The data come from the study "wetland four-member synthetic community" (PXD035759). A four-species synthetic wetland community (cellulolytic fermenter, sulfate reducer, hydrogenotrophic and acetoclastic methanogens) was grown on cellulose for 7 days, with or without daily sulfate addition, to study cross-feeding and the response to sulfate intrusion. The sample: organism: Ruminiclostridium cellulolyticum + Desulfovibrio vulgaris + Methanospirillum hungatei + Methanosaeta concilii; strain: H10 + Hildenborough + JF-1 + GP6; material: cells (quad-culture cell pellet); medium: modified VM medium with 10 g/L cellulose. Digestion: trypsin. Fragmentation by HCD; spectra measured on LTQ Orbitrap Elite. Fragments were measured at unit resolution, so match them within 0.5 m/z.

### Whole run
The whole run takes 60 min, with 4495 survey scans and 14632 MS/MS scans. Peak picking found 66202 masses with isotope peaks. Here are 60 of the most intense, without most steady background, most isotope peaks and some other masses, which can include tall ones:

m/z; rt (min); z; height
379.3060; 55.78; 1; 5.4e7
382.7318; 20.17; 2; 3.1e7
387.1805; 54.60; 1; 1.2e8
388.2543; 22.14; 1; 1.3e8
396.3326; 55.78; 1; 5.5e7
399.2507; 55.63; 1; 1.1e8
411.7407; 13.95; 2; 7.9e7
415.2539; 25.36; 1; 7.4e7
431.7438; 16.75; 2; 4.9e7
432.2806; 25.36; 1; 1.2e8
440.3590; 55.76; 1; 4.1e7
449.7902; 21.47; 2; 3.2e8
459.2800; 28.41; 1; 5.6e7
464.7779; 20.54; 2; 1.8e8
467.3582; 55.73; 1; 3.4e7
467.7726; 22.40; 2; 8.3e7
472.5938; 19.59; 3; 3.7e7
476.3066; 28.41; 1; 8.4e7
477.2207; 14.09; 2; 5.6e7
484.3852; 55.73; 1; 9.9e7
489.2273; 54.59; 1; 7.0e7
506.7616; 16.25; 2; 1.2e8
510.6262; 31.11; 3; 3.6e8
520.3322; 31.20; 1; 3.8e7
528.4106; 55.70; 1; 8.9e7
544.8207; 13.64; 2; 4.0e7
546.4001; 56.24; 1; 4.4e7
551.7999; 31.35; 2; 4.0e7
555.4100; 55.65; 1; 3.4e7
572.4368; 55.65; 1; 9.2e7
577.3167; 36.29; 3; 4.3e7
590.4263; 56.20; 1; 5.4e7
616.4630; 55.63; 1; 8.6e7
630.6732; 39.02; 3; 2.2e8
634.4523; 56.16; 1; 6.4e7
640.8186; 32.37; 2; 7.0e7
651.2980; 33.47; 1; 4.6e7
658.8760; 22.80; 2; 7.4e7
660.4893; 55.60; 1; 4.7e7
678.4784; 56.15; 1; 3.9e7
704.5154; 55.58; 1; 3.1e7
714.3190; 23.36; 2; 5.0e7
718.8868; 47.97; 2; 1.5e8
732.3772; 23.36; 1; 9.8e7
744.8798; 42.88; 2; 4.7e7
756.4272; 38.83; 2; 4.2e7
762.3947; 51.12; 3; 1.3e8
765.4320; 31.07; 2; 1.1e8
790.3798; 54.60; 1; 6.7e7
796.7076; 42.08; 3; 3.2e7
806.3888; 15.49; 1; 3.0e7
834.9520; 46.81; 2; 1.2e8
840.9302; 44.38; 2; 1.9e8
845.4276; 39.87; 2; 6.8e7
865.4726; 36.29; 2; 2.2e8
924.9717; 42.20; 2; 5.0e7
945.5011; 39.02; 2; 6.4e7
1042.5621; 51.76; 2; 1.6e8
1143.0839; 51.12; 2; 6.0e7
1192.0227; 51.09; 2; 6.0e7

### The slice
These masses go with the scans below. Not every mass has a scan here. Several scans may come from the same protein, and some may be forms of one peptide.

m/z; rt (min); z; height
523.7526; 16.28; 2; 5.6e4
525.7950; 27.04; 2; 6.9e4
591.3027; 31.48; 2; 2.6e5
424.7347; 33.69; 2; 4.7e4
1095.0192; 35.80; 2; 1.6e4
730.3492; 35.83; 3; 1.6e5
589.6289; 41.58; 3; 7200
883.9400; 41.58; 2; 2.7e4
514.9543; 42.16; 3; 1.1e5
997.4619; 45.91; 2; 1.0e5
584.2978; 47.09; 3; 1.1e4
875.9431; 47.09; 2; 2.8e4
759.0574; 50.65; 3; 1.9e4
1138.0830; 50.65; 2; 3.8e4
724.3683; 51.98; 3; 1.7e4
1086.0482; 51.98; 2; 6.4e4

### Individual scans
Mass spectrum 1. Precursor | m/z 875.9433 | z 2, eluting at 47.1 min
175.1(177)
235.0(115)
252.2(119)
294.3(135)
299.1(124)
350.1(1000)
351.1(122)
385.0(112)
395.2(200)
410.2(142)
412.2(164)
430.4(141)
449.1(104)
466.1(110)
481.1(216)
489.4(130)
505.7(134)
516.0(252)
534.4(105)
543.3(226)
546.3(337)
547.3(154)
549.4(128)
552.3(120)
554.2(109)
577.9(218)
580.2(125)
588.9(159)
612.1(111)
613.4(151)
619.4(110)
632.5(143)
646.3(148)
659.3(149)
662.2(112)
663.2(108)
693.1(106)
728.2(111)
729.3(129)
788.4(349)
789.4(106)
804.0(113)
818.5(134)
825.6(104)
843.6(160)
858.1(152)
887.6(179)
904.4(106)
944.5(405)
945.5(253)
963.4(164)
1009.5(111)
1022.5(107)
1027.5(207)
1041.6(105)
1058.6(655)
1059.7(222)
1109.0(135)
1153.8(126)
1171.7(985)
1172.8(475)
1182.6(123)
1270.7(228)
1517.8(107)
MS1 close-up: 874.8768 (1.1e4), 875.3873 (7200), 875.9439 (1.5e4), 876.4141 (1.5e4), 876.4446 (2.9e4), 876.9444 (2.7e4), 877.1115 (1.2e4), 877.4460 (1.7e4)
Assignment: AYDMVLNGVELGGGSIR
Confidence: firm, 99%
Other candidates: none found
Protein: Aspartate--tRNA ligase (aspS, B8I3F1)
Assignments:
175.1(177) "y(1)"
235.0(115) "b(2)"
252.2(119) "unassigned"
294.3(135) "unassigned"
299.1(124) "unassigned"
350.1(1000) "b(3)"
351.1(122) "b(3)+i"
385.0(112) "unassigned"
395.2(200) "unassigned"
410.2(142) "unassigned"
412.2(164) "unassigned"
430.4(141) "unassigned"
449.1(104) "unassigned"
466.1(110) "unassigned"
481.1(216) "b(4)"
489.4(130) "y(5)"
505.7(134) "unassigned"
516.0(252) "unassigned"
534.4(105) "unassigned"
543.3(226) "unassigned"
546.3(337) "y(6)"
547.3(154) "y(6)+i"
549.4(128) "unassigned"
552.3(120) "a(5)"
554.2(109) "unassigned"
577.9(218) "unassigned"
580.2(125) "b(5)"
588.9(159) "unassigned"
612.1(111) "unassigned"
613.4(151) "unassigned"
619.4(110) "unassigned"
632.5(143) "unassigned"
646.3(148) "unassigned"
659.3(149) "y(7)"
662.2(112) "unassigned"
663.2(108) "unassigned"
693.1(106) "unassigned"
728.2(111) "unassigned"
729.3(129) "unassigned"
788.4(349) "y(8)"
789.4(106) "unassigned"
804.0(113) "unassigned"
818.5(134) "unassigned"
825.6(104) "unassigned"
843.6(160) "unassigned"
858.1(152) "unassigned"
887.6(179) "y(9)"
904.4(106) "unassigned"
944.5(405) "y(10)"
945.5(253) "unassigned"
963.4(164) "b(9)"
1009.5(111) "unassigned"
1022.5(107) "unassigned"
1027.5(207) "unassigned"
1041.6(105) "unassigned"
1058.6(655) "y(11)"
1059.7(222) "y(11)+i"
1109.0(135) "unassigned"
1153.8(126) "unassigned"
1171.7(985) "y(12)"
1172.8(475) "y(12)+i"
1182.6(123) "unassigned"
1270.7(228) "y(13)"
1517.8(107) "unassigned"

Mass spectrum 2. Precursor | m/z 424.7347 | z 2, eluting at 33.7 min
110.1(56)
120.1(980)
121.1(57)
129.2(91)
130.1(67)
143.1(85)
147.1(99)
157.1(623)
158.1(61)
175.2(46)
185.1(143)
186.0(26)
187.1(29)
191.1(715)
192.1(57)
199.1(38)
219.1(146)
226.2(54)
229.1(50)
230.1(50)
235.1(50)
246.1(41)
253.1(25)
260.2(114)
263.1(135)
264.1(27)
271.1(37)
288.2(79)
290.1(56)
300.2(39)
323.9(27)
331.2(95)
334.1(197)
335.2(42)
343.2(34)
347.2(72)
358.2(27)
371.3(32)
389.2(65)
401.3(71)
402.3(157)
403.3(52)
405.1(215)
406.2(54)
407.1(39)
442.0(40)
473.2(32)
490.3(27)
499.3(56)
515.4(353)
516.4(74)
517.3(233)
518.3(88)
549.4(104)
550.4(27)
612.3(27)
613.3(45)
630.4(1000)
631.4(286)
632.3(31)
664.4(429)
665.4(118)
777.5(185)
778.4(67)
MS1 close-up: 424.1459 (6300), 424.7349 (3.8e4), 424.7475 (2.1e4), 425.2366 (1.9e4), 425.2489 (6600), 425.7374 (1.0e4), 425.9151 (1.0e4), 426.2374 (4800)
Assignment: AFDNLRI
Confidence: fair, 80%
Other candidates: none found
Protein: Metal dependent phosphohydrolase (Ccel_2252, B8I4T9), if the peptide is right
Assignments:
110.1(56) "unassigned"
120.1(980) "Imm-F"
121.1(57) "unassigned"
129.2(91) "unassigned"
130.1(67) "unassigned"
143.1(85) "unassigned"
147.1(99) "unassigned"
157.1(623) "unassigned"
158.1(61) "unassigned"
175.2(46) "unassigned"
185.1(143) "unassigned"
186.0(26) "unassigned"
187.1(29) "unassigned"
191.1(715) "a(2)"
192.1(57) "unassigned"
199.1(38) "unassigned"
219.1(146) "b(2)"
226.2(54) "unassigned"
229.1(50) "unassigned"
230.1(50) "unassigned"
235.1(50) "unassigned"
246.1(41) "unassigned"
253.1(25) "unassigned"
260.2(114) "unassigned"
263.1(135) "unassigned"
264.1(27) "unassigned"
271.1(37) "unassigned"
288.2(79) "y(2)"
290.1(56) "unassigned"
300.2(39) "unassigned"
323.9(27) "unassigned"
331.2(95) "unassigned"
334.1(197) "b(3)"
335.2(42) "unassigned"
343.2(34) "unassigned"
347.2(72) "unassigned"
358.2(27) "unassigned"
371.3(32) "unassigned"
389.2(65) "unassigned"
401.3(71) "y(3)"
402.3(157) "unassigned"
403.3(52) "unassigned"
405.1(215) "unassigned"
406.2(54) "unassigned"
407.1(39) "unassigned"
442.0(40) "unassigned"
473.2(32) "unassigned"
490.3(27) "unassigned"
499.3(56) "unassigned"
515.4(353) "y(4)"
516.4(74) "y(4)+i"
517.3(233) "unassigned"
518.3(88) "unassigned"
549.4(104) "unassigned"
550.4(27) "unassigned"
612.3(27) "y(5)-H2O"
613.3(45) "y(5)-NH3"
630.4(1000) "y(5)"
631.4(286) "y(5)+i"
632.3(31) "unassigned"
664.4(429) "unassigned"
665.4(118) "unassigned"
777.5(185) "y(6)"
778.4(67) "y(6)+i"

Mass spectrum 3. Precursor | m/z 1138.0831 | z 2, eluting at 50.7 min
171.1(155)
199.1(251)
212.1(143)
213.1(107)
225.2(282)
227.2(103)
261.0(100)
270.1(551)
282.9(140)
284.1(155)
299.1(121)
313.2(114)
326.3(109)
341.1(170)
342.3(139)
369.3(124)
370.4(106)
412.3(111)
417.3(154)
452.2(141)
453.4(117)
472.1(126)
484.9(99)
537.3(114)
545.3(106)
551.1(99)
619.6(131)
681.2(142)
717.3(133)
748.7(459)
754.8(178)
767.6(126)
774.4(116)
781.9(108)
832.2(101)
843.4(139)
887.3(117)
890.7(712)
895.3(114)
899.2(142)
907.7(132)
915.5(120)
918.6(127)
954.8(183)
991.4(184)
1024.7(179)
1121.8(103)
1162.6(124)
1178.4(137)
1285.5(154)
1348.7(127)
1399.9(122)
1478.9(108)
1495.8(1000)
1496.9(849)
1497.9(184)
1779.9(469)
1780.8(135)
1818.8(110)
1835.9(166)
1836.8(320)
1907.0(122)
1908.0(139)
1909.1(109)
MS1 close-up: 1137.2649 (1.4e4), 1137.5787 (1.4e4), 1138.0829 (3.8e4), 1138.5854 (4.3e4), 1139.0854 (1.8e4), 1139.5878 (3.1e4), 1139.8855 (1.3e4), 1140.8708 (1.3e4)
Assignment: VVAVAGPGEPLFNEETFETLR
Confidence: good, 90%
Other candidates: none found
Protein: Radical SAM domain protein (MCON_0910, F4BYQ2, Methanothrix soehngenii)
Assignments:
171.1(155) "a(2)"
199.1(251) "b(2)"
212.1(143) "unassigned"
213.1(107) "unassigned"
225.2(282) "unassigned"
227.2(103) "unassigned"
261.0(100) "unassigned"
270.1(551) "b(3)"
282.9(140) "unassigned"
284.1(155) "unassigned"
299.1(121) "unassigned"
313.2(114) "unassigned"
326.3(109) "unassigned"
341.1(170) "unassigned"
342.3(139) "unassigned"
369.3(124) "b(4)"
370.4(106) "unassigned"
412.3(111) "a(5)"
417.3(154) "unassigned"
452.2(141) "unassigned"
453.4(117) "unassigned"
472.1(126) "unassigned"
484.9(99) "unassigned"
537.3(114) "unassigned"
545.3(106) "unassigned"
551.1(99) "unassigned"
619.6(131) "unassigned"
681.2(142) "unassigned"
717.3(133) "unassigned"
748.7(459) "y(12)²⁺"
754.8(178) "unassigned"
767.6(126) "unassigned"
774.4(116) "unassigned"
781.9(108) "unassigned"
832.2(101) "unassigned"
843.4(139) "unassigned"
887.3(117) "unassigned"
890.7(712) "unassigned"
895.3(114) "y(7)"
899.2(142) "unassigned"
907.7(132) "unassigned"
915.5(120) "unassigned"
918.6(127) "y(16)²⁺"
954.8(183) "unassigned"
991.4(184) "unassigned"
1024.7(179) "y(8)"
1121.8(103) "unassigned"
1162.6(124) "unassigned"
1178.4(137) "unassigned"
1285.5(154) "y(10)"
1348.7(127) "unassigned"
1399.9(122) "unassigned"
1478.9(108) "unassigned"
1495.8(1000) "y(12)"
1496.9(849) "y(12)+i"
1497.9(184) "unassigned"
1779.9(469) "unassigned"
1780.8(135) "unassigned"
1818.8(110) "y(16)-NH3"
1835.9(166) "y(16)"
1836.8(320) "unassigned"
1907.0(122) "y(17)"
1908.0(139) "y(17)+i"
1909.1(109) "unassigned"

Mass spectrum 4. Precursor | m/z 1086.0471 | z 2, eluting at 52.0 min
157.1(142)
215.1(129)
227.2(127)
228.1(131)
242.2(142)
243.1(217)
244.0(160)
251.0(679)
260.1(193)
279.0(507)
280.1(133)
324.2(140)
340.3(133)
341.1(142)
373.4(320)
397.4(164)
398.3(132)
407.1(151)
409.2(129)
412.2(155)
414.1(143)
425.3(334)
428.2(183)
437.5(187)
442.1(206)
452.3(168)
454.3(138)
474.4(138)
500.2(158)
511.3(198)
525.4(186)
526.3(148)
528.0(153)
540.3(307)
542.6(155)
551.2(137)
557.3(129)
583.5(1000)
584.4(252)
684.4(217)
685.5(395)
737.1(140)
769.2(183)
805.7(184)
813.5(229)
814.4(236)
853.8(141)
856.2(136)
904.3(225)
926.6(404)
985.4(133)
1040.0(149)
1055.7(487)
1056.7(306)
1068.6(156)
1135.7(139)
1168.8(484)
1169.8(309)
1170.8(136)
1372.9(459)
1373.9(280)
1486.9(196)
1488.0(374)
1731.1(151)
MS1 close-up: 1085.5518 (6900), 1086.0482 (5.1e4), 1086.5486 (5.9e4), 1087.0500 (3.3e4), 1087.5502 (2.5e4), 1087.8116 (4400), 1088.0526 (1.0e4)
Assignment: DYYDQNGFLEIETPILIK
Confidence: firm, 99%
Other candidates: none found
Protein: Aspartate--tRNA ligase (aspS, B8I3F1)
Assignments:
157.1(142) "unassigned"
215.1(129) "unassigned"
227.2(127) "unassigned"
228.1(131) "unassigned"
242.2(142) "y(2)-H2O"
243.1(217) "unassigned"
244.0(160) "unassigned"
251.0(679) "a(2)"
260.1(193) "y(2)"
279.0(507) "b(2)"
280.1(133) "unassigned"
324.2(140) "unassigned"
340.3(133) "unassigned"
341.1(142) "unassigned"
373.4(320) "y(3)"
397.4(164) "unassigned"
398.3(132) "unassigned"
407.1(151) "unassigned"
409.2(129) "unassigned"
412.2(155) "unassigned"
414.1(143) "a(3)"
425.3(334) "unassigned"
428.2(183) "unassigned"
437.5(187) "unassigned"
442.1(206) "b(3)"
452.3(168) "unassigned"
454.3(138) "unassigned"
474.4(138) "unassigned"
500.2(158) "unassigned"
511.3(198) "unassigned"
525.4(186) "unassigned"
526.3(148) "unassigned"
528.0(153) "unassigned"
540.3(307) "unassigned"
542.6(155) "unassigned"
551.2(137) "unassigned"
557.3(129) "b(4)"
583.5(1000) "y(5)"
584.4(252) "y(5)+i"
684.4(217) "y(6)"
685.5(395) "b(5)"
737.1(140) "unassigned"
769.2(183) "unassigned"
805.7(184) "unassigned"
813.5(229) "y(7)"
814.4(236) "unassigned"
853.8(141) "unassigned"
856.2(136) "b(7)"
904.3(225) "unassigned"
926.6(404) "y(8)"
985.4(133) "b(8)-H2O"
1040.0(149) "unassigned"
1055.7(487) "y(9)"
1056.7(306) "y(9)+i"
1068.6(156) "unassigned"
1135.7(139) "unassigned"
1168.8(484) "y(10)"
1169.8(309) "y(10)+i"
1170.8(136) "unassigned"
1372.9(459) "y(12)"
1373.9(280) "y(12)+i"
1486.9(196) "y(13)"
1488.0(374) "b(12)"
1731.1(151) "unassigned"

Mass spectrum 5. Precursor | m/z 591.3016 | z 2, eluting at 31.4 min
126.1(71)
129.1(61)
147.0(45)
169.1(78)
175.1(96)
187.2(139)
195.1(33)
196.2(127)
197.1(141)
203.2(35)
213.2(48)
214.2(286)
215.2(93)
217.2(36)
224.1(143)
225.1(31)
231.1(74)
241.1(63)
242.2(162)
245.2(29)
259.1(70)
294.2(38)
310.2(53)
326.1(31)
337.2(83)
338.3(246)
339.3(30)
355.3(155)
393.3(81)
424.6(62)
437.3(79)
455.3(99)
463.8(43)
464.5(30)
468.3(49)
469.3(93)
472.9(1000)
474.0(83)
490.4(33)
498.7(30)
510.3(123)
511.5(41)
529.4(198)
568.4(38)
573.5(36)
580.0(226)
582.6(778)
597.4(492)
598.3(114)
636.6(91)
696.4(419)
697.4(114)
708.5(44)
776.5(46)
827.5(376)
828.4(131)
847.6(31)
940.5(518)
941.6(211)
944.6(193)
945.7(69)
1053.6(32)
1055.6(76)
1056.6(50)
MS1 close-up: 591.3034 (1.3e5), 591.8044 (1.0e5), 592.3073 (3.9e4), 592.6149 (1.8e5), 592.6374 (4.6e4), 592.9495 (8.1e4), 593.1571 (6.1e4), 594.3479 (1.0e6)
Assignment: QLLMVSGYDR
Confidence: firm, 99%
Other candidates: none found
Protein: Aspartate--tRNA ligase (aspS, B8I3F1)
Assignments:
126.1(71) "unassigned"
129.1(61) "unassigned"
147.0(45) "unassigned"
169.1(78) "unassigned"
175.1(96) "y(1)"
187.2(139) "unassigned"
195.1(33) "unassigned"
196.2(127) "unassigned"
197.1(141) "unassigned"
203.2(35) "unassigned"
213.2(48) "unassigned"
214.2(286) "a(2)"
215.2(93) "unassigned"
217.2(36) "unassigned"
224.1(143) "b(2)-H2O"
225.1(31) "unassigned"
231.1(74) "unassigned"
241.1(63) "unassigned"
242.2(162) "b(2)"
245.2(29) "unassigned"
259.1(70) "unassigned"
294.2(38) "unassigned"
310.2(53) "unassigned"
326.1(31) "unassigned"
337.2(83) "b(3)-H2O"
338.3(246) "b(3)-NH3"
339.3(30) "unassigned"
355.3(155) "b(3)"
393.3(81) "unassigned"
424.6(62) "unassigned"
437.3(79) "unassigned"
455.3(99) "unassigned"
463.8(43) "unassigned"
464.5(30) "unassigned"
468.3(49) "b(4)-H2O"
469.3(93) "b(4)-NH3"
472.9(1000) "unassigned"
474.0(83) "unassigned"
490.4(33) "unassigned"
498.7(30) "unassigned"
510.3(123) "y(4)"
511.5(41) "unassigned"
529.4(198) "unassigned"
568.4(38) "b(5)-NH3"
573.5(36) "unassigned"
580.0(226) "unassigned"
582.6(778) "prec-H2O²⁺"
597.4(492) "y(5)"
598.3(114) "y(5)+i"
636.6(91) "unassigned"
696.4(419) "y(6)"
697.4(114) "y(6)+i"
708.5(44) "unassigned"
776.5(46) "unassigned"
827.5(376) "y(7)"
828.4(131) "y(7)+i"
847.6(31) "unassigned"
940.5(518) "y(8)"
941.6(211) "y(8)+i"
944.6(193) "unassigned"
945.7(69) "unassigned"
1053.6(32) "y(9)"
1055.6(76) "unassigned"
1056.6(50) "unassigned"

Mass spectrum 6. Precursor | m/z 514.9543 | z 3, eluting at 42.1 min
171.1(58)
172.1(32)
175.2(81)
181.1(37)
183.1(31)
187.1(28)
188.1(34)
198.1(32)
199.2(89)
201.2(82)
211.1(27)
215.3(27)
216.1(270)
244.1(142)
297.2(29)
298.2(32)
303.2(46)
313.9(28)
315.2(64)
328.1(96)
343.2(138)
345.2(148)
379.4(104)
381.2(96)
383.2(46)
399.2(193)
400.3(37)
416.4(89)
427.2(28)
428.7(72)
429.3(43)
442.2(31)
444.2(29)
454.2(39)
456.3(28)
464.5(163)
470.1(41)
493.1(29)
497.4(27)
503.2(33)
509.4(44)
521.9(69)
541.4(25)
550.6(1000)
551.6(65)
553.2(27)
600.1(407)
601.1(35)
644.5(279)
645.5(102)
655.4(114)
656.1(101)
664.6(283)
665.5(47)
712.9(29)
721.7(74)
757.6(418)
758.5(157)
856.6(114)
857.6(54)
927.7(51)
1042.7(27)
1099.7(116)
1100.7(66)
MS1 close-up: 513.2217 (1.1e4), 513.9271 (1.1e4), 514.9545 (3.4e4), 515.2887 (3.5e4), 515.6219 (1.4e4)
Assignment: TNEVGDAVIEVLKR
Confidence: firm, 99%
Other candidates: none found
Protein: 3-IPM-DH (Ccel_2567, B8I6Q3)
Assignments:
171.1(58) "unassigned"
172.1(32) "unassigned"
175.2(81) "y(1)"
181.1(37) "unassigned"
183.1(31) "unassigned"
187.1(28) "unassigned"
188.1(34) "a(2)"
198.1(32) "b(2)-H2O"
199.2(89) "b(2)-NH3"
201.2(82) "unassigned"
211.1(27) "unassigned"
215.3(27) "unassigned"
216.1(270) "b(2)"
244.1(142) "unassigned"
297.2(29) "unassigned"
298.2(32) "unassigned"
303.2(46) "y(2)"
313.9(28) "unassigned"
315.2(64) "unassigned"
328.1(96) "b(3)-NH3"
343.2(138) "unassigned"
345.2(148) "b(3)"
379.4(104) "y(6)²⁺"
381.2(96) "unassigned"
383.2(46) "unassigned"
399.2(193) "y(3)-NH3"
400.3(37) "y(3)-NH3+i"
416.4(89) "y(3)"
427.2(28) "b(4)-NH3"
428.7(72) "unassigned"
429.3(43) "unassigned"
442.2(31) "unassigned"
444.2(29) "b(4)"
454.2(39) "unassigned"
456.3(28) "unassigned"
464.5(163) "y(8)²⁺"
470.1(41) "unassigned"
493.1(29) "unassigned"
497.4(27) "y(4)-H2O"
503.2(33) "unassigned"
509.4(44) "unassigned"
521.9(69) "y(9)²⁺"
541.4(25) "unassigned"
550.6(1000) "y(10)²⁺"
551.6(65) "unassigned"
553.2(27) "unassigned"
600.1(407) "y(11)²⁺"
601.1(35) "unassigned"
644.5(279) "y(5)"
645.5(102) "y(5)+i"
655.4(114) "y(12)-H2O²⁺"
656.1(101) "unassigned"
664.6(283) "y(12)²⁺"
665.5(47) "unassigned"
712.9(29) "unassigned"
721.7(74) "y(13)²⁺"
757.6(418) "y(6)"
758.5(157) "y(6)+i"
856.6(114) "y(7)"
857.6(54) "y(7)+i"
927.7(51) "y(8)"
1042.7(27) "y(9)"
1099.7(116) "y(10)"
1100.7(66) "y(10)+i"

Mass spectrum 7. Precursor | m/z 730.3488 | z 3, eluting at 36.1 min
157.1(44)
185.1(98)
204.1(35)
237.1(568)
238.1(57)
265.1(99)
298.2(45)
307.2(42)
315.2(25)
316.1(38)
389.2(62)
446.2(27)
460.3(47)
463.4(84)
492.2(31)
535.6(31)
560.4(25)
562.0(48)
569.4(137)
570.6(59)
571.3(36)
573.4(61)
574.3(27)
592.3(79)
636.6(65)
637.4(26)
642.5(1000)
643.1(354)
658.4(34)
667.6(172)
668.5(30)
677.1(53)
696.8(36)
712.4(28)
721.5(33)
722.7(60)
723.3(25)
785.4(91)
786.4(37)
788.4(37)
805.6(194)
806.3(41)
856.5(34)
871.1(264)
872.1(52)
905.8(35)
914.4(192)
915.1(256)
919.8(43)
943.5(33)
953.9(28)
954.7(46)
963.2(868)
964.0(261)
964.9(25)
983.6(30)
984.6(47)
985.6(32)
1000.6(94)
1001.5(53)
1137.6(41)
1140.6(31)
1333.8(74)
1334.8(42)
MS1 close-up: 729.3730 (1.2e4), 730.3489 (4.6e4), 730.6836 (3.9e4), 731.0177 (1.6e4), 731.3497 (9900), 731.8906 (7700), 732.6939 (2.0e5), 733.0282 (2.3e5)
Assignment: TYPSMFEPVHGSAPDIAGQGK
Confidence: firm, 99%
Other candidates: none found
Protein: 3-IPM-DH (Ccel_2567, B8I6Q3)
Assignments:
157.1(44) "unassigned"
185.1(98) "unassigned"
204.1(35) "y(2)"
237.1(568) "a(2)"
238.1(57) "unassigned"
265.1(99) "b(2)"
298.2(45) "unassigned"
307.2(42) "unassigned"
315.2(25) "unassigned"
316.1(38) "unassigned"
389.2(62) "y(4)"
446.2(27) "unassigned"
460.3(47) "y(5)"
463.4(84) "y(10)-H2O²⁺"
492.2(31) "unassigned"
535.6(31) "unassigned"
560.4(25) "y(12)-H2O²⁺"
562.0(48) "unassigned"
569.4(137) "y(12)²⁺"
570.6(59) "unassigned"
571.3(36) "unassigned"
573.4(61) "y(6)"
574.3(27) "y(6)+i"
592.3(79) "unassigned"
636.6(65) "unassigned"
637.4(26) "unassigned"
642.5(1000) "y(19)³⁺"
643.1(354) "unassigned"
658.4(34) "unassigned"
667.6(172) "y(14)²⁺ or b(12)²⁺"
668.5(30) "unassigned"
677.1(53) "unassigned"
696.8(36) "unassigned"
712.4(28) "unassigned"
721.5(33) "unassigned"
722.7(60) "unassigned"
723.3(25) "unassigned"
785.4(91) "y(8)"
786.4(37) "y(8)+i"
788.4(37) "unassigned"
805.6(194) "y(16)²⁺"
806.3(41) "unassigned"
856.5(34) "unassigned"
871.1(264) "y(17)²⁺"
872.1(52) "unassigned"
905.8(35) "unassigned"
914.4(192) "y(18)²⁺"
915.1(256) "unassigned"
919.8(43) "unassigned"
943.5(33) "y(10)"
953.9(28) "unassigned"
954.7(46) "unassigned"
963.2(868) "y(19)²⁺"
964.0(261) "unassigned"
964.9(25) "unassigned"
983.6(30) "unassigned"
984.6(47) "unassigned"
985.6(32) "unassigned"
1000.6(94) "y(11)"
1001.5(53) "y(11)+i"
1137.6(41) "y(12)"
1140.6(31) "unassigned"
1333.8(74) "y(14)"
1334.8(42) "y(14)+i"

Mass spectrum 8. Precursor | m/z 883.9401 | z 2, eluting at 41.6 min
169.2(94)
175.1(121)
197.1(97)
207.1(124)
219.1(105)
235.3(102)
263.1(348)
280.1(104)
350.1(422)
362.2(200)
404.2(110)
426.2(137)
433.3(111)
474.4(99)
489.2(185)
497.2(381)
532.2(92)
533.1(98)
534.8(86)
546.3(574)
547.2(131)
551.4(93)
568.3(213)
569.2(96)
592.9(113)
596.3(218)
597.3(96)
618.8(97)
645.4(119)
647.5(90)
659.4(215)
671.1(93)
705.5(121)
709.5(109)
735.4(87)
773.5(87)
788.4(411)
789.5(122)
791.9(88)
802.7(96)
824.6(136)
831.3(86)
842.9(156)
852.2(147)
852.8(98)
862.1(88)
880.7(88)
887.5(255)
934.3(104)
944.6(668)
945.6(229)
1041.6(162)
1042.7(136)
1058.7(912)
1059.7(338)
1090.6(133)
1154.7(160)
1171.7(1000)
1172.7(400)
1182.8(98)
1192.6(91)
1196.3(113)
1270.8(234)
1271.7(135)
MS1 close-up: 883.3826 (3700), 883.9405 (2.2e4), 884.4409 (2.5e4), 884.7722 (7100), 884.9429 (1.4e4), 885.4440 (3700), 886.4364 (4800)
Relative to scan 1, this peptide measures about 15.99 Da heavier. Shared peaks include that scan's y(6), y(7), y(8), y(9), y(10), y(11), y(12) and y(13). Moved by the same mass: that scan's b(4) to 497.2, b(5) to 596.3.
Assignment: AYDM[Oxidation]VLNGVELGGGSIR
Confidence: firm, 99%
Other candidates: none found
Protein: Aspartate--tRNA ligase (aspS, B8I3F1)
Assignments:
169.2(94) "unassigned"
175.1(121) "y(1)"
197.1(97) "unassigned"
207.1(124) "a(2)"
219.1(105) "unassigned"
235.3(102) "b(2)"
263.1(348) "unassigned"
280.1(104) "unassigned"
350.1(422) "b(3)"
362.2(200) "unassigned"
404.2(110) "unassigned"
426.2(137) "unassigned"
433.3(111) "unassigned"
474.4(99) "unassigned"
489.2(185) "y(5)"
497.2(381) "b(4)"
532.2(92) "unassigned"
533.1(98) "unassigned"
534.8(86) "unassigned"
546.3(574) "y(6)"
547.2(131) "y(6)+i"
551.4(93) "unassigned"
568.3(213) "a(5)"
569.2(96) "unassigned"
592.9(113) "unassigned"
596.3(218) "b(5)"
597.3(96) "b(5)+i"
618.8(97) "unassigned"
645.4(119) "unassigned"
647.5(90) "unassigned"
659.4(215) "y(7)"
671.1(93) "unassigned"
705.5(121) "unassigned"
709.5(109) "b(6) or y(14)²⁺"
735.4(87) "unassigned"
773.5(87) "unassigned"
788.4(411) "y(8)"
789.5(122) "y(8)+i"
791.9(88) "unassigned"
802.7(96) "unassigned"
824.6(136) "unassigned"
831.3(86) "unassigned"
842.9(156) "unassigned"
852.2(147) "unassigned"
852.8(98) "unassigned"
862.1(88) "unassigned"
880.7(88) "unassigned"
887.5(255) "y(9)"
934.3(104) "unassigned"
944.6(668) "y(10)"
945.6(229) "y(10)+i"
1041.6(162) "unassigned"
1042.7(136) "unassigned"
1058.7(912) "y(11)"
1059.7(338) "y(11)+i"
1090.6(133) "b(10)-H2O"
1154.7(160) "y(12)-NH3"
1171.7(1000) "y(12)"
1172.7(400) "y(12)+i"
1182.8(98) "unassigned"
1192.6(91) "unassigned"
1196.3(113) "unassigned"
1270.8(234) "y(13)"
1271.7(135) "y(13)+i"

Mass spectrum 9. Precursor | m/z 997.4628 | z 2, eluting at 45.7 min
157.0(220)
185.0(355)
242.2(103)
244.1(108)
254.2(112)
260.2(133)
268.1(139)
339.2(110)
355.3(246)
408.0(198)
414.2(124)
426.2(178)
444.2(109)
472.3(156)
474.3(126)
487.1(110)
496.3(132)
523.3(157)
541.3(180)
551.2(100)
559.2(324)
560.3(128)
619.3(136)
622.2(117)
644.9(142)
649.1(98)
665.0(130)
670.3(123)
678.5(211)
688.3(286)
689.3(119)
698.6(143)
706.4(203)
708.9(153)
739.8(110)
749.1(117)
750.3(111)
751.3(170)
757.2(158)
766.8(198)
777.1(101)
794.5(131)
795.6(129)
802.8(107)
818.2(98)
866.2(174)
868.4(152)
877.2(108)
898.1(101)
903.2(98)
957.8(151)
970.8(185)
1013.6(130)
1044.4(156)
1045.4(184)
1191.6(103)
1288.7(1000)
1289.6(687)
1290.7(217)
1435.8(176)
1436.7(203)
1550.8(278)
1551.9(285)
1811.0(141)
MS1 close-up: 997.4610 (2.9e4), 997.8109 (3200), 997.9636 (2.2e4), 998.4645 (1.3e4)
Assignment: SPSTADFPFSYNEQYIK
Confidence: firm, 99%
Other candidates: none found
Protein: Uncharacterized protein (Ccel_0822, B8I8G7)
Assignments:
157.0(220) "unassigned"
185.0(355) "b(2)"
242.2(103) "y(2)-H2O"
244.1(108) "a(3)"
254.2(112) "b(3)-H2O"
260.2(133) "y(2)"
268.1(139) "unassigned"
339.2(110) "unassigned"
355.3(246) "b(4)-H2O"
408.0(198) "unassigned"
414.2(124) "unassigned"
426.2(178) "b(5)-H2O"
444.2(109) "b(5)"
472.3(156) "unassigned"
474.3(126) "unassigned"
487.1(110) "unassigned"
496.3(132) "unassigned"
523.3(157) "unassigned"
541.3(180) "b(6)-H2O"
551.2(100) "y(4)"
559.2(324) "b(6)"
560.3(128) "b(6)+i"
619.3(136) "unassigned"
622.2(117) "unassigned"
644.9(142) "y(10)²⁺"
649.1(98) "unassigned"
665.0(130) "unassigned"
670.3(123) "unassigned"
678.5(211) "unassigned"
688.3(286) "b(7)-H2O"
689.3(119) "b(7)-H2O+i"
698.6(143) "unassigned"
706.4(203) "b(7)"
708.9(153) "unassigned"
739.8(110) "unassigned"
749.1(117) "unassigned"
750.3(111) "unassigned"
751.3(170) "unassigned"
757.2(158) "unassigned"
766.8(198) "unassigned"
777.1(101) "unassigned"
794.5(131) "y(6)"
795.6(129) "unassigned"
802.8(107) "unassigned"
818.2(98) "unassigned"
866.2(174) "unassigned"
868.4(152) "unassigned"
877.2(108) "unassigned"
898.1(101) "unassigned"
903.2(98) "unassigned"
957.8(151) "unassigned"
970.8(185) "unassigned"
1013.6(130) "unassigned"
1044.4(156) "y(8)"
1045.4(184) "unassigned"
1191.6(103) "y(9)"
1288.7(1000) "y(10)"
1289.6(687) "y(10)+i"
1290.7(217) "unassigned"
1435.8(176) "y(11)"
1436.7(203) "unassigned"
1550.8(278) "y(12)"
1551.9(285) "y(12)+i"
1811.0(141) "unassigned"

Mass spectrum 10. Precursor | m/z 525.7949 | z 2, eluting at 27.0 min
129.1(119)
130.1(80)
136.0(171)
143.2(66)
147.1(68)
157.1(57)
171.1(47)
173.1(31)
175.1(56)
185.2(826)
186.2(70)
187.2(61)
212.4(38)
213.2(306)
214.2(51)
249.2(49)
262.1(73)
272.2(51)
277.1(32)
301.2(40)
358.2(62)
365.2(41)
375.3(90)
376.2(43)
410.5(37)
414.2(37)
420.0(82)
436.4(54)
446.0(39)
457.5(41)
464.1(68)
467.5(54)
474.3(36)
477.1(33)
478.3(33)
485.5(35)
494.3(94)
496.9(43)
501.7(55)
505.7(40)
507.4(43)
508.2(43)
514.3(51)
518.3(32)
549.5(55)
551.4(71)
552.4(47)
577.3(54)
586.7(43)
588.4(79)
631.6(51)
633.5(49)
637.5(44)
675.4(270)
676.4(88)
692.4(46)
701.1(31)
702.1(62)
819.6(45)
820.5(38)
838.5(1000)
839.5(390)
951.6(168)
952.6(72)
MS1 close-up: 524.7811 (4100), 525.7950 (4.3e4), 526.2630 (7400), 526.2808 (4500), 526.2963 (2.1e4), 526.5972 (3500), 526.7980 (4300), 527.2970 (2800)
Assignment: VLYSNVLDK
Confidence: firm, 99%
Other candidates: none found
Protein: Uncharacterized protein (Ccel_0822, B8I8G7)
Assignments:
129.1(119) "y(1)-H2O"
130.1(80) "unassigned"
136.0(171) "Imm-Y"
143.2(66) "unassigned"
147.1(68) "y(1)"
157.1(57) "unassigned"
171.1(47) "unassigned"
173.1(31) "unassigned"
175.1(56) "unassigned"
185.2(826) "a(2)"
186.2(70) "unassigned"
187.2(61) "unassigned"
212.4(38) "unassigned"
213.2(306) "b(2)"
214.2(51) "unassigned"
249.2(49) "unassigned"
262.1(73) "y(2)"
272.2(51) "unassigned"
277.1(32) "unassigned"
301.2(40) "unassigned"
358.2(62) "unassigned"
365.2(41) "unassigned"
375.3(90) "y(3)"
376.2(43) "unassigned"
410.5(37) "unassigned"
414.2(37) "unassigned"
420.0(82) "y(7)²⁺"
436.4(54) "unassigned"
446.0(39) "unassigned"
457.5(41) "unassigned"
464.1(68) "unassigned"
467.5(54) "unassigned"
474.3(36) "y(4)"
477.1(33) "unassigned"
478.3(33) "unassigned"
485.5(35) "unassigned"
494.3(94) "unassigned"
496.9(43) "unassigned"
501.7(55) "unassigned"
505.7(40) "unassigned"
507.4(43) "unassigned"
508.2(43) "unassigned"
514.3(51) "unassigned"
518.3(32) "unassigned"
549.5(55) "unassigned"
551.4(71) "unassigned"
552.4(47) "unassigned"
577.3(54) "b(5)"
586.7(43) "unassigned"
588.4(79) "y(5)"
631.6(51) "unassigned"
633.5(49) "unassigned"
637.5(44) "unassigned"
675.4(270) "y(6)"
676.4(88) "unassigned"
692.4(46) "unassigned"
701.1(31) "unassigned"
702.1(62) "unassigned"
819.6(45) "unassigned"
820.5(38) "unassigned"
838.5(1000) "y(7)"
839.5(390) "y(7)+i"
951.6(168) "y(8)"
952.6(72) "y(8)+i"

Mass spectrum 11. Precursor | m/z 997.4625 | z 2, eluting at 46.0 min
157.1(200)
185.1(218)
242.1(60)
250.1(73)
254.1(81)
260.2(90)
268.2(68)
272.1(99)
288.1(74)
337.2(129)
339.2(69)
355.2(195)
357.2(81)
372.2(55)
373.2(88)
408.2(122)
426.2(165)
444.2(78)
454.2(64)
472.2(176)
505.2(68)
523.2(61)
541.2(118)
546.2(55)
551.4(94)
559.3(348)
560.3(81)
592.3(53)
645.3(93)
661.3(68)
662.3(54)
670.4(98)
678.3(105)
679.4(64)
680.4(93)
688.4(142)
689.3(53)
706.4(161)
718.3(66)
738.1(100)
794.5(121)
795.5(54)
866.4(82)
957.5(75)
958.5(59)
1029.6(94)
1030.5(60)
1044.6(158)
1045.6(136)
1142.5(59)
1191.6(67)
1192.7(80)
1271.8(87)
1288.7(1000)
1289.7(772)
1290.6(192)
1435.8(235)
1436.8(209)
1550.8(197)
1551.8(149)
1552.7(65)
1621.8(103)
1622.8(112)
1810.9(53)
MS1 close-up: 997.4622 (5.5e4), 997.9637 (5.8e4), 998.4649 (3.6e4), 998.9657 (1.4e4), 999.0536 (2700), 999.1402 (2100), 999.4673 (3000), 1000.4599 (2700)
The same precursor as scan 9 and at about the same time. The peaks in common include scan 9's y(2), y(4), y(6), y(8), y(9), y(10), y(11) and y(12).
Assignment: SPSTADFPFSYNEQYIK
Confidence: firm, 99%
Other candidates: none found
Protein: Uncharacterized protein (Ccel_0822, B8I8G7)
Assignments:
157.1(200) "a(2)"
185.1(218) "b(2)"
242.1(60) "y(2)-H2O"
250.1(73) "unassigned"
254.1(81) "b(3)-H2O"
260.2(90) "y(2)"
268.2(68) "unassigned"
272.1(99) "b(3)"
288.1(74) "unassigned"
337.2(129) "unassigned"
339.2(69) "unassigned"
355.2(195) "b(4)-H2O"
357.2(81) "unassigned"
372.2(55) "unassigned"
373.2(88) "b(4)"
408.2(122) "unassigned"
426.2(165) "b(5)-H2O"
444.2(78) "b(5)"
454.2(64) "unassigned"
472.2(176) "unassigned"
505.2(68) "unassigned"
523.2(61) "unassigned"
541.2(118) "b(6)-H2O"
546.2(55) "unassigned"
551.4(94) "y(4)"
559.3(348) "b(6)"
560.3(81) "b(6)+i"
592.3(53) "unassigned"
645.3(93) "unassigned"
661.3(68) "unassigned"
662.3(54) "unassigned"
670.4(98) "unassigned"
678.3(105) "a(7)"
679.4(64) "unassigned"
680.4(93) "y(5)"
688.4(142) "b(7)-H2O"
689.3(53) "b(7)-H2O+i"
706.4(161) "b(7)"
718.3(66) "y(11)²⁺"
738.1(100) "unassigned"
794.5(121) "y(6)"
795.5(54) "y(6)+i"
866.4(82) "unassigned"
957.5(75) "y(7)"
958.5(59) "y(7)+i"
1029.6(94) "unassigned"
1030.5(60) "unassigned"
1044.6(158) "y(8)"
1045.6(136) "unassigned"
1142.5(59) "unassigned"
1191.6(67) "y(9)"
1192.7(80) "unassigned"
1271.8(87) "unassigned"
1288.7(1000) "y(10)"
1289.7(772) "y(10)+i"
1290.6(192) "unassigned"
1435.8(235) "y(11)"
1436.8(209) "y(11)+i"
1550.8(197) "y(12)"
1551.8(149) "y(12)+i"
1552.7(65) "unassigned"
1621.8(103) "y(13)"
1622.8(112) "y(13)+i"
1810.9(53) "unassigned"

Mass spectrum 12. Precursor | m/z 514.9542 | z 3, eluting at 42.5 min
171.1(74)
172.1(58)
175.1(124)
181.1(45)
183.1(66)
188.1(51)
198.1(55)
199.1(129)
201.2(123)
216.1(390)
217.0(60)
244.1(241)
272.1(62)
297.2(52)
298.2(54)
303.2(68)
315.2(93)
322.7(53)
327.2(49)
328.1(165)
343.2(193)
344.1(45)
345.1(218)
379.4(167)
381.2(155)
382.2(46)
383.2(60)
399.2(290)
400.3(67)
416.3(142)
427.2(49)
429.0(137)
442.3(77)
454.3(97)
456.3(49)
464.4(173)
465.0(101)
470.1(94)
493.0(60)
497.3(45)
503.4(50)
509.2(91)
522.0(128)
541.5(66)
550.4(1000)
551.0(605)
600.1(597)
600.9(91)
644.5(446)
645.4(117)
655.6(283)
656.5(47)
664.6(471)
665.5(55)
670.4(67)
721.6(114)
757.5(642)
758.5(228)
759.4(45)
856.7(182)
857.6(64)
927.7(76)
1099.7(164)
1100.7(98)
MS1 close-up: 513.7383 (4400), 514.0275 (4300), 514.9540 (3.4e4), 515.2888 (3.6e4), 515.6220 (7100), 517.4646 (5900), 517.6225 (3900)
Same precursor as scan 6 and at about the same time. Shared peaks include scan 6's y(8), y(8)²⁺, y(9)²⁺, y(10), y(10)²⁺, y(11)²⁺, y(12)²⁺ and y(13)²⁺.
Assignment: TNEVGDAVIEVLKR
Confidence: firm, 99%
Other candidates: none found
Protein: 3-IPM-DH (Ccel_2567, B8I6Q3)
Assignments:
171.1(74) "unassigned"
172.1(58) "unassigned"
175.1(124) "y(1)"
181.1(45) "unassigned"
183.1(66) "unassigned"
188.1(51) "a(2)"
198.1(55) "b(2)-H2O"
199.1(129) "b(2)-NH3"
201.2(123) "unassigned"
216.1(390) "b(2)"
217.0(60) "unassigned"
244.1(241) "unassigned"
272.1(62) "unassigned"
297.2(52) "unassigned"
298.2(54) "unassigned"
303.2(68) "y(2)"
315.2(93) "unassigned"
322.7(53) "y(5)²⁺"
327.2(49) "b(3)-H2O"
328.1(165) "b(3)-NH3"
343.2(193) "unassigned"
344.1(45) "unassigned"
345.1(218) "b(3)"
379.4(167) "y(6)²⁺"
381.2(155) "unassigned"
382.2(46) "unassigned"
383.2(60) "unassigned"
399.2(290) "y(3)-NH3"
400.3(67) "y(3)-NH3+i"
416.3(142) "y(3)"
427.2(49) "b(4)-NH3"
429.0(137) "y(7)²⁺"
442.3(77) "unassigned"
454.3(97) "unassigned"
456.3(49) "unassigned"
464.4(173) "y(8)²⁺"
465.0(101) "unassigned"
470.1(94) "unassigned"
493.0(60) "unassigned"
497.3(45) "y(4)-H2O"
503.4(50) "unassigned"
509.2(91) "prec-H2O³⁺"
522.0(128) "y(9)²⁺"
541.5(66) "y(10)-H2O²⁺"
550.4(1000) "y(10)²⁺"
551.0(605) "unassigned"
600.1(597) "y(11)²⁺"
600.9(91) "unassigned"
644.5(446) "y(5)"
645.4(117) "y(5)+i"
655.6(283) "y(12)-H2O²⁺"
656.5(47) "unassigned"
664.6(471) "y(12)²⁺"
665.5(55) "unassigned"
670.4(67) "unassigned"
721.6(114) "y(13)²⁺"
757.5(642) "y(6)"
758.5(228) "y(6)+i"
759.4(45) "unassigned"
856.7(182) "y(7)"
857.6(64) "y(7)+i"
927.7(76) "y(8)"
1099.7(164) "y(10)"
1100.7(98) "y(10)+i"

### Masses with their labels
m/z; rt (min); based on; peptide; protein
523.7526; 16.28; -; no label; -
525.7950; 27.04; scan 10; VLYSNVLDK; Uncharacterized protein (B8I8G7)
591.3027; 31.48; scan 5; QLLMVSGYDR; aspS
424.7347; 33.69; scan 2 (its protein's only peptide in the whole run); AFDNLRI (uncertain); Metal dependent phosphohydrolase (B8I4T9), if the peptide is right (rests on one peptide)
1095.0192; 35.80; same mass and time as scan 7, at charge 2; TYPSMFEPVHGSAPDIAGQGK; 3-IPM-DH (B8I6Q3)
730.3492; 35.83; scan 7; TYPSMFEPVHGSAPDIAGQGK; 3-IPM-DH (B8I6Q3)
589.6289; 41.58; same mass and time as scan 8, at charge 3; AYDM[Oxidation]VLNGVELGGGSIR; aspS
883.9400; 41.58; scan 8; AYDM[Oxidation]VLNGVELGGGSIR; aspS
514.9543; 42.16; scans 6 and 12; TNEVGDAVIEVLKR; 3-IPM-DH (B8I6Q3)
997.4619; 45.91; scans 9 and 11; SPSTADFPFSYNEQYIK; Uncharacterized protein (B8I8G7)
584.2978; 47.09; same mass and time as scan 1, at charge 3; AYDMVLNGVELGGGSIR; aspS
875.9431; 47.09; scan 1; AYDMVLNGVELGGGSIR; aspS
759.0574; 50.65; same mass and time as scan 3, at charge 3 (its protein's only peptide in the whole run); VVAVAGPGEPLFNEETFETLR; Radical SAM domain protein (F4BYQ2) (rests on one peptide)
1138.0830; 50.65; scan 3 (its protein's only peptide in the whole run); VVAVAGPGEPLFNEETFETLR; Radical SAM domain protein (F4BYQ2) (rests on one peptide)
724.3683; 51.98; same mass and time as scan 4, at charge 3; DYYDQNGFLEIETPILIK; aspS
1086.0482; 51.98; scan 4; DYYDQNGFLEIETPILIK; aspS

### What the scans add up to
- Scans 1, 4, 5 and 8: 3 peptides of Aspartate--tRNA ligase (aspS, B8I3F1). These scans cover residues 160-177, 209-218 and 480-496 of its 593 residues.
- Scans 6, 7 and 12: 2 peptides of 3-IPM-DH (Ccel_2567, B8I6Q3). These scans cover residues 271-291 and 341-354 of its 356 residues.
- Scans 9, 10 and 11: 2 peptides of Uncharacterized protein (Ccel_0822, B8I8G7). These scans cover residues 135-143 and 194-210 of its 257 residues.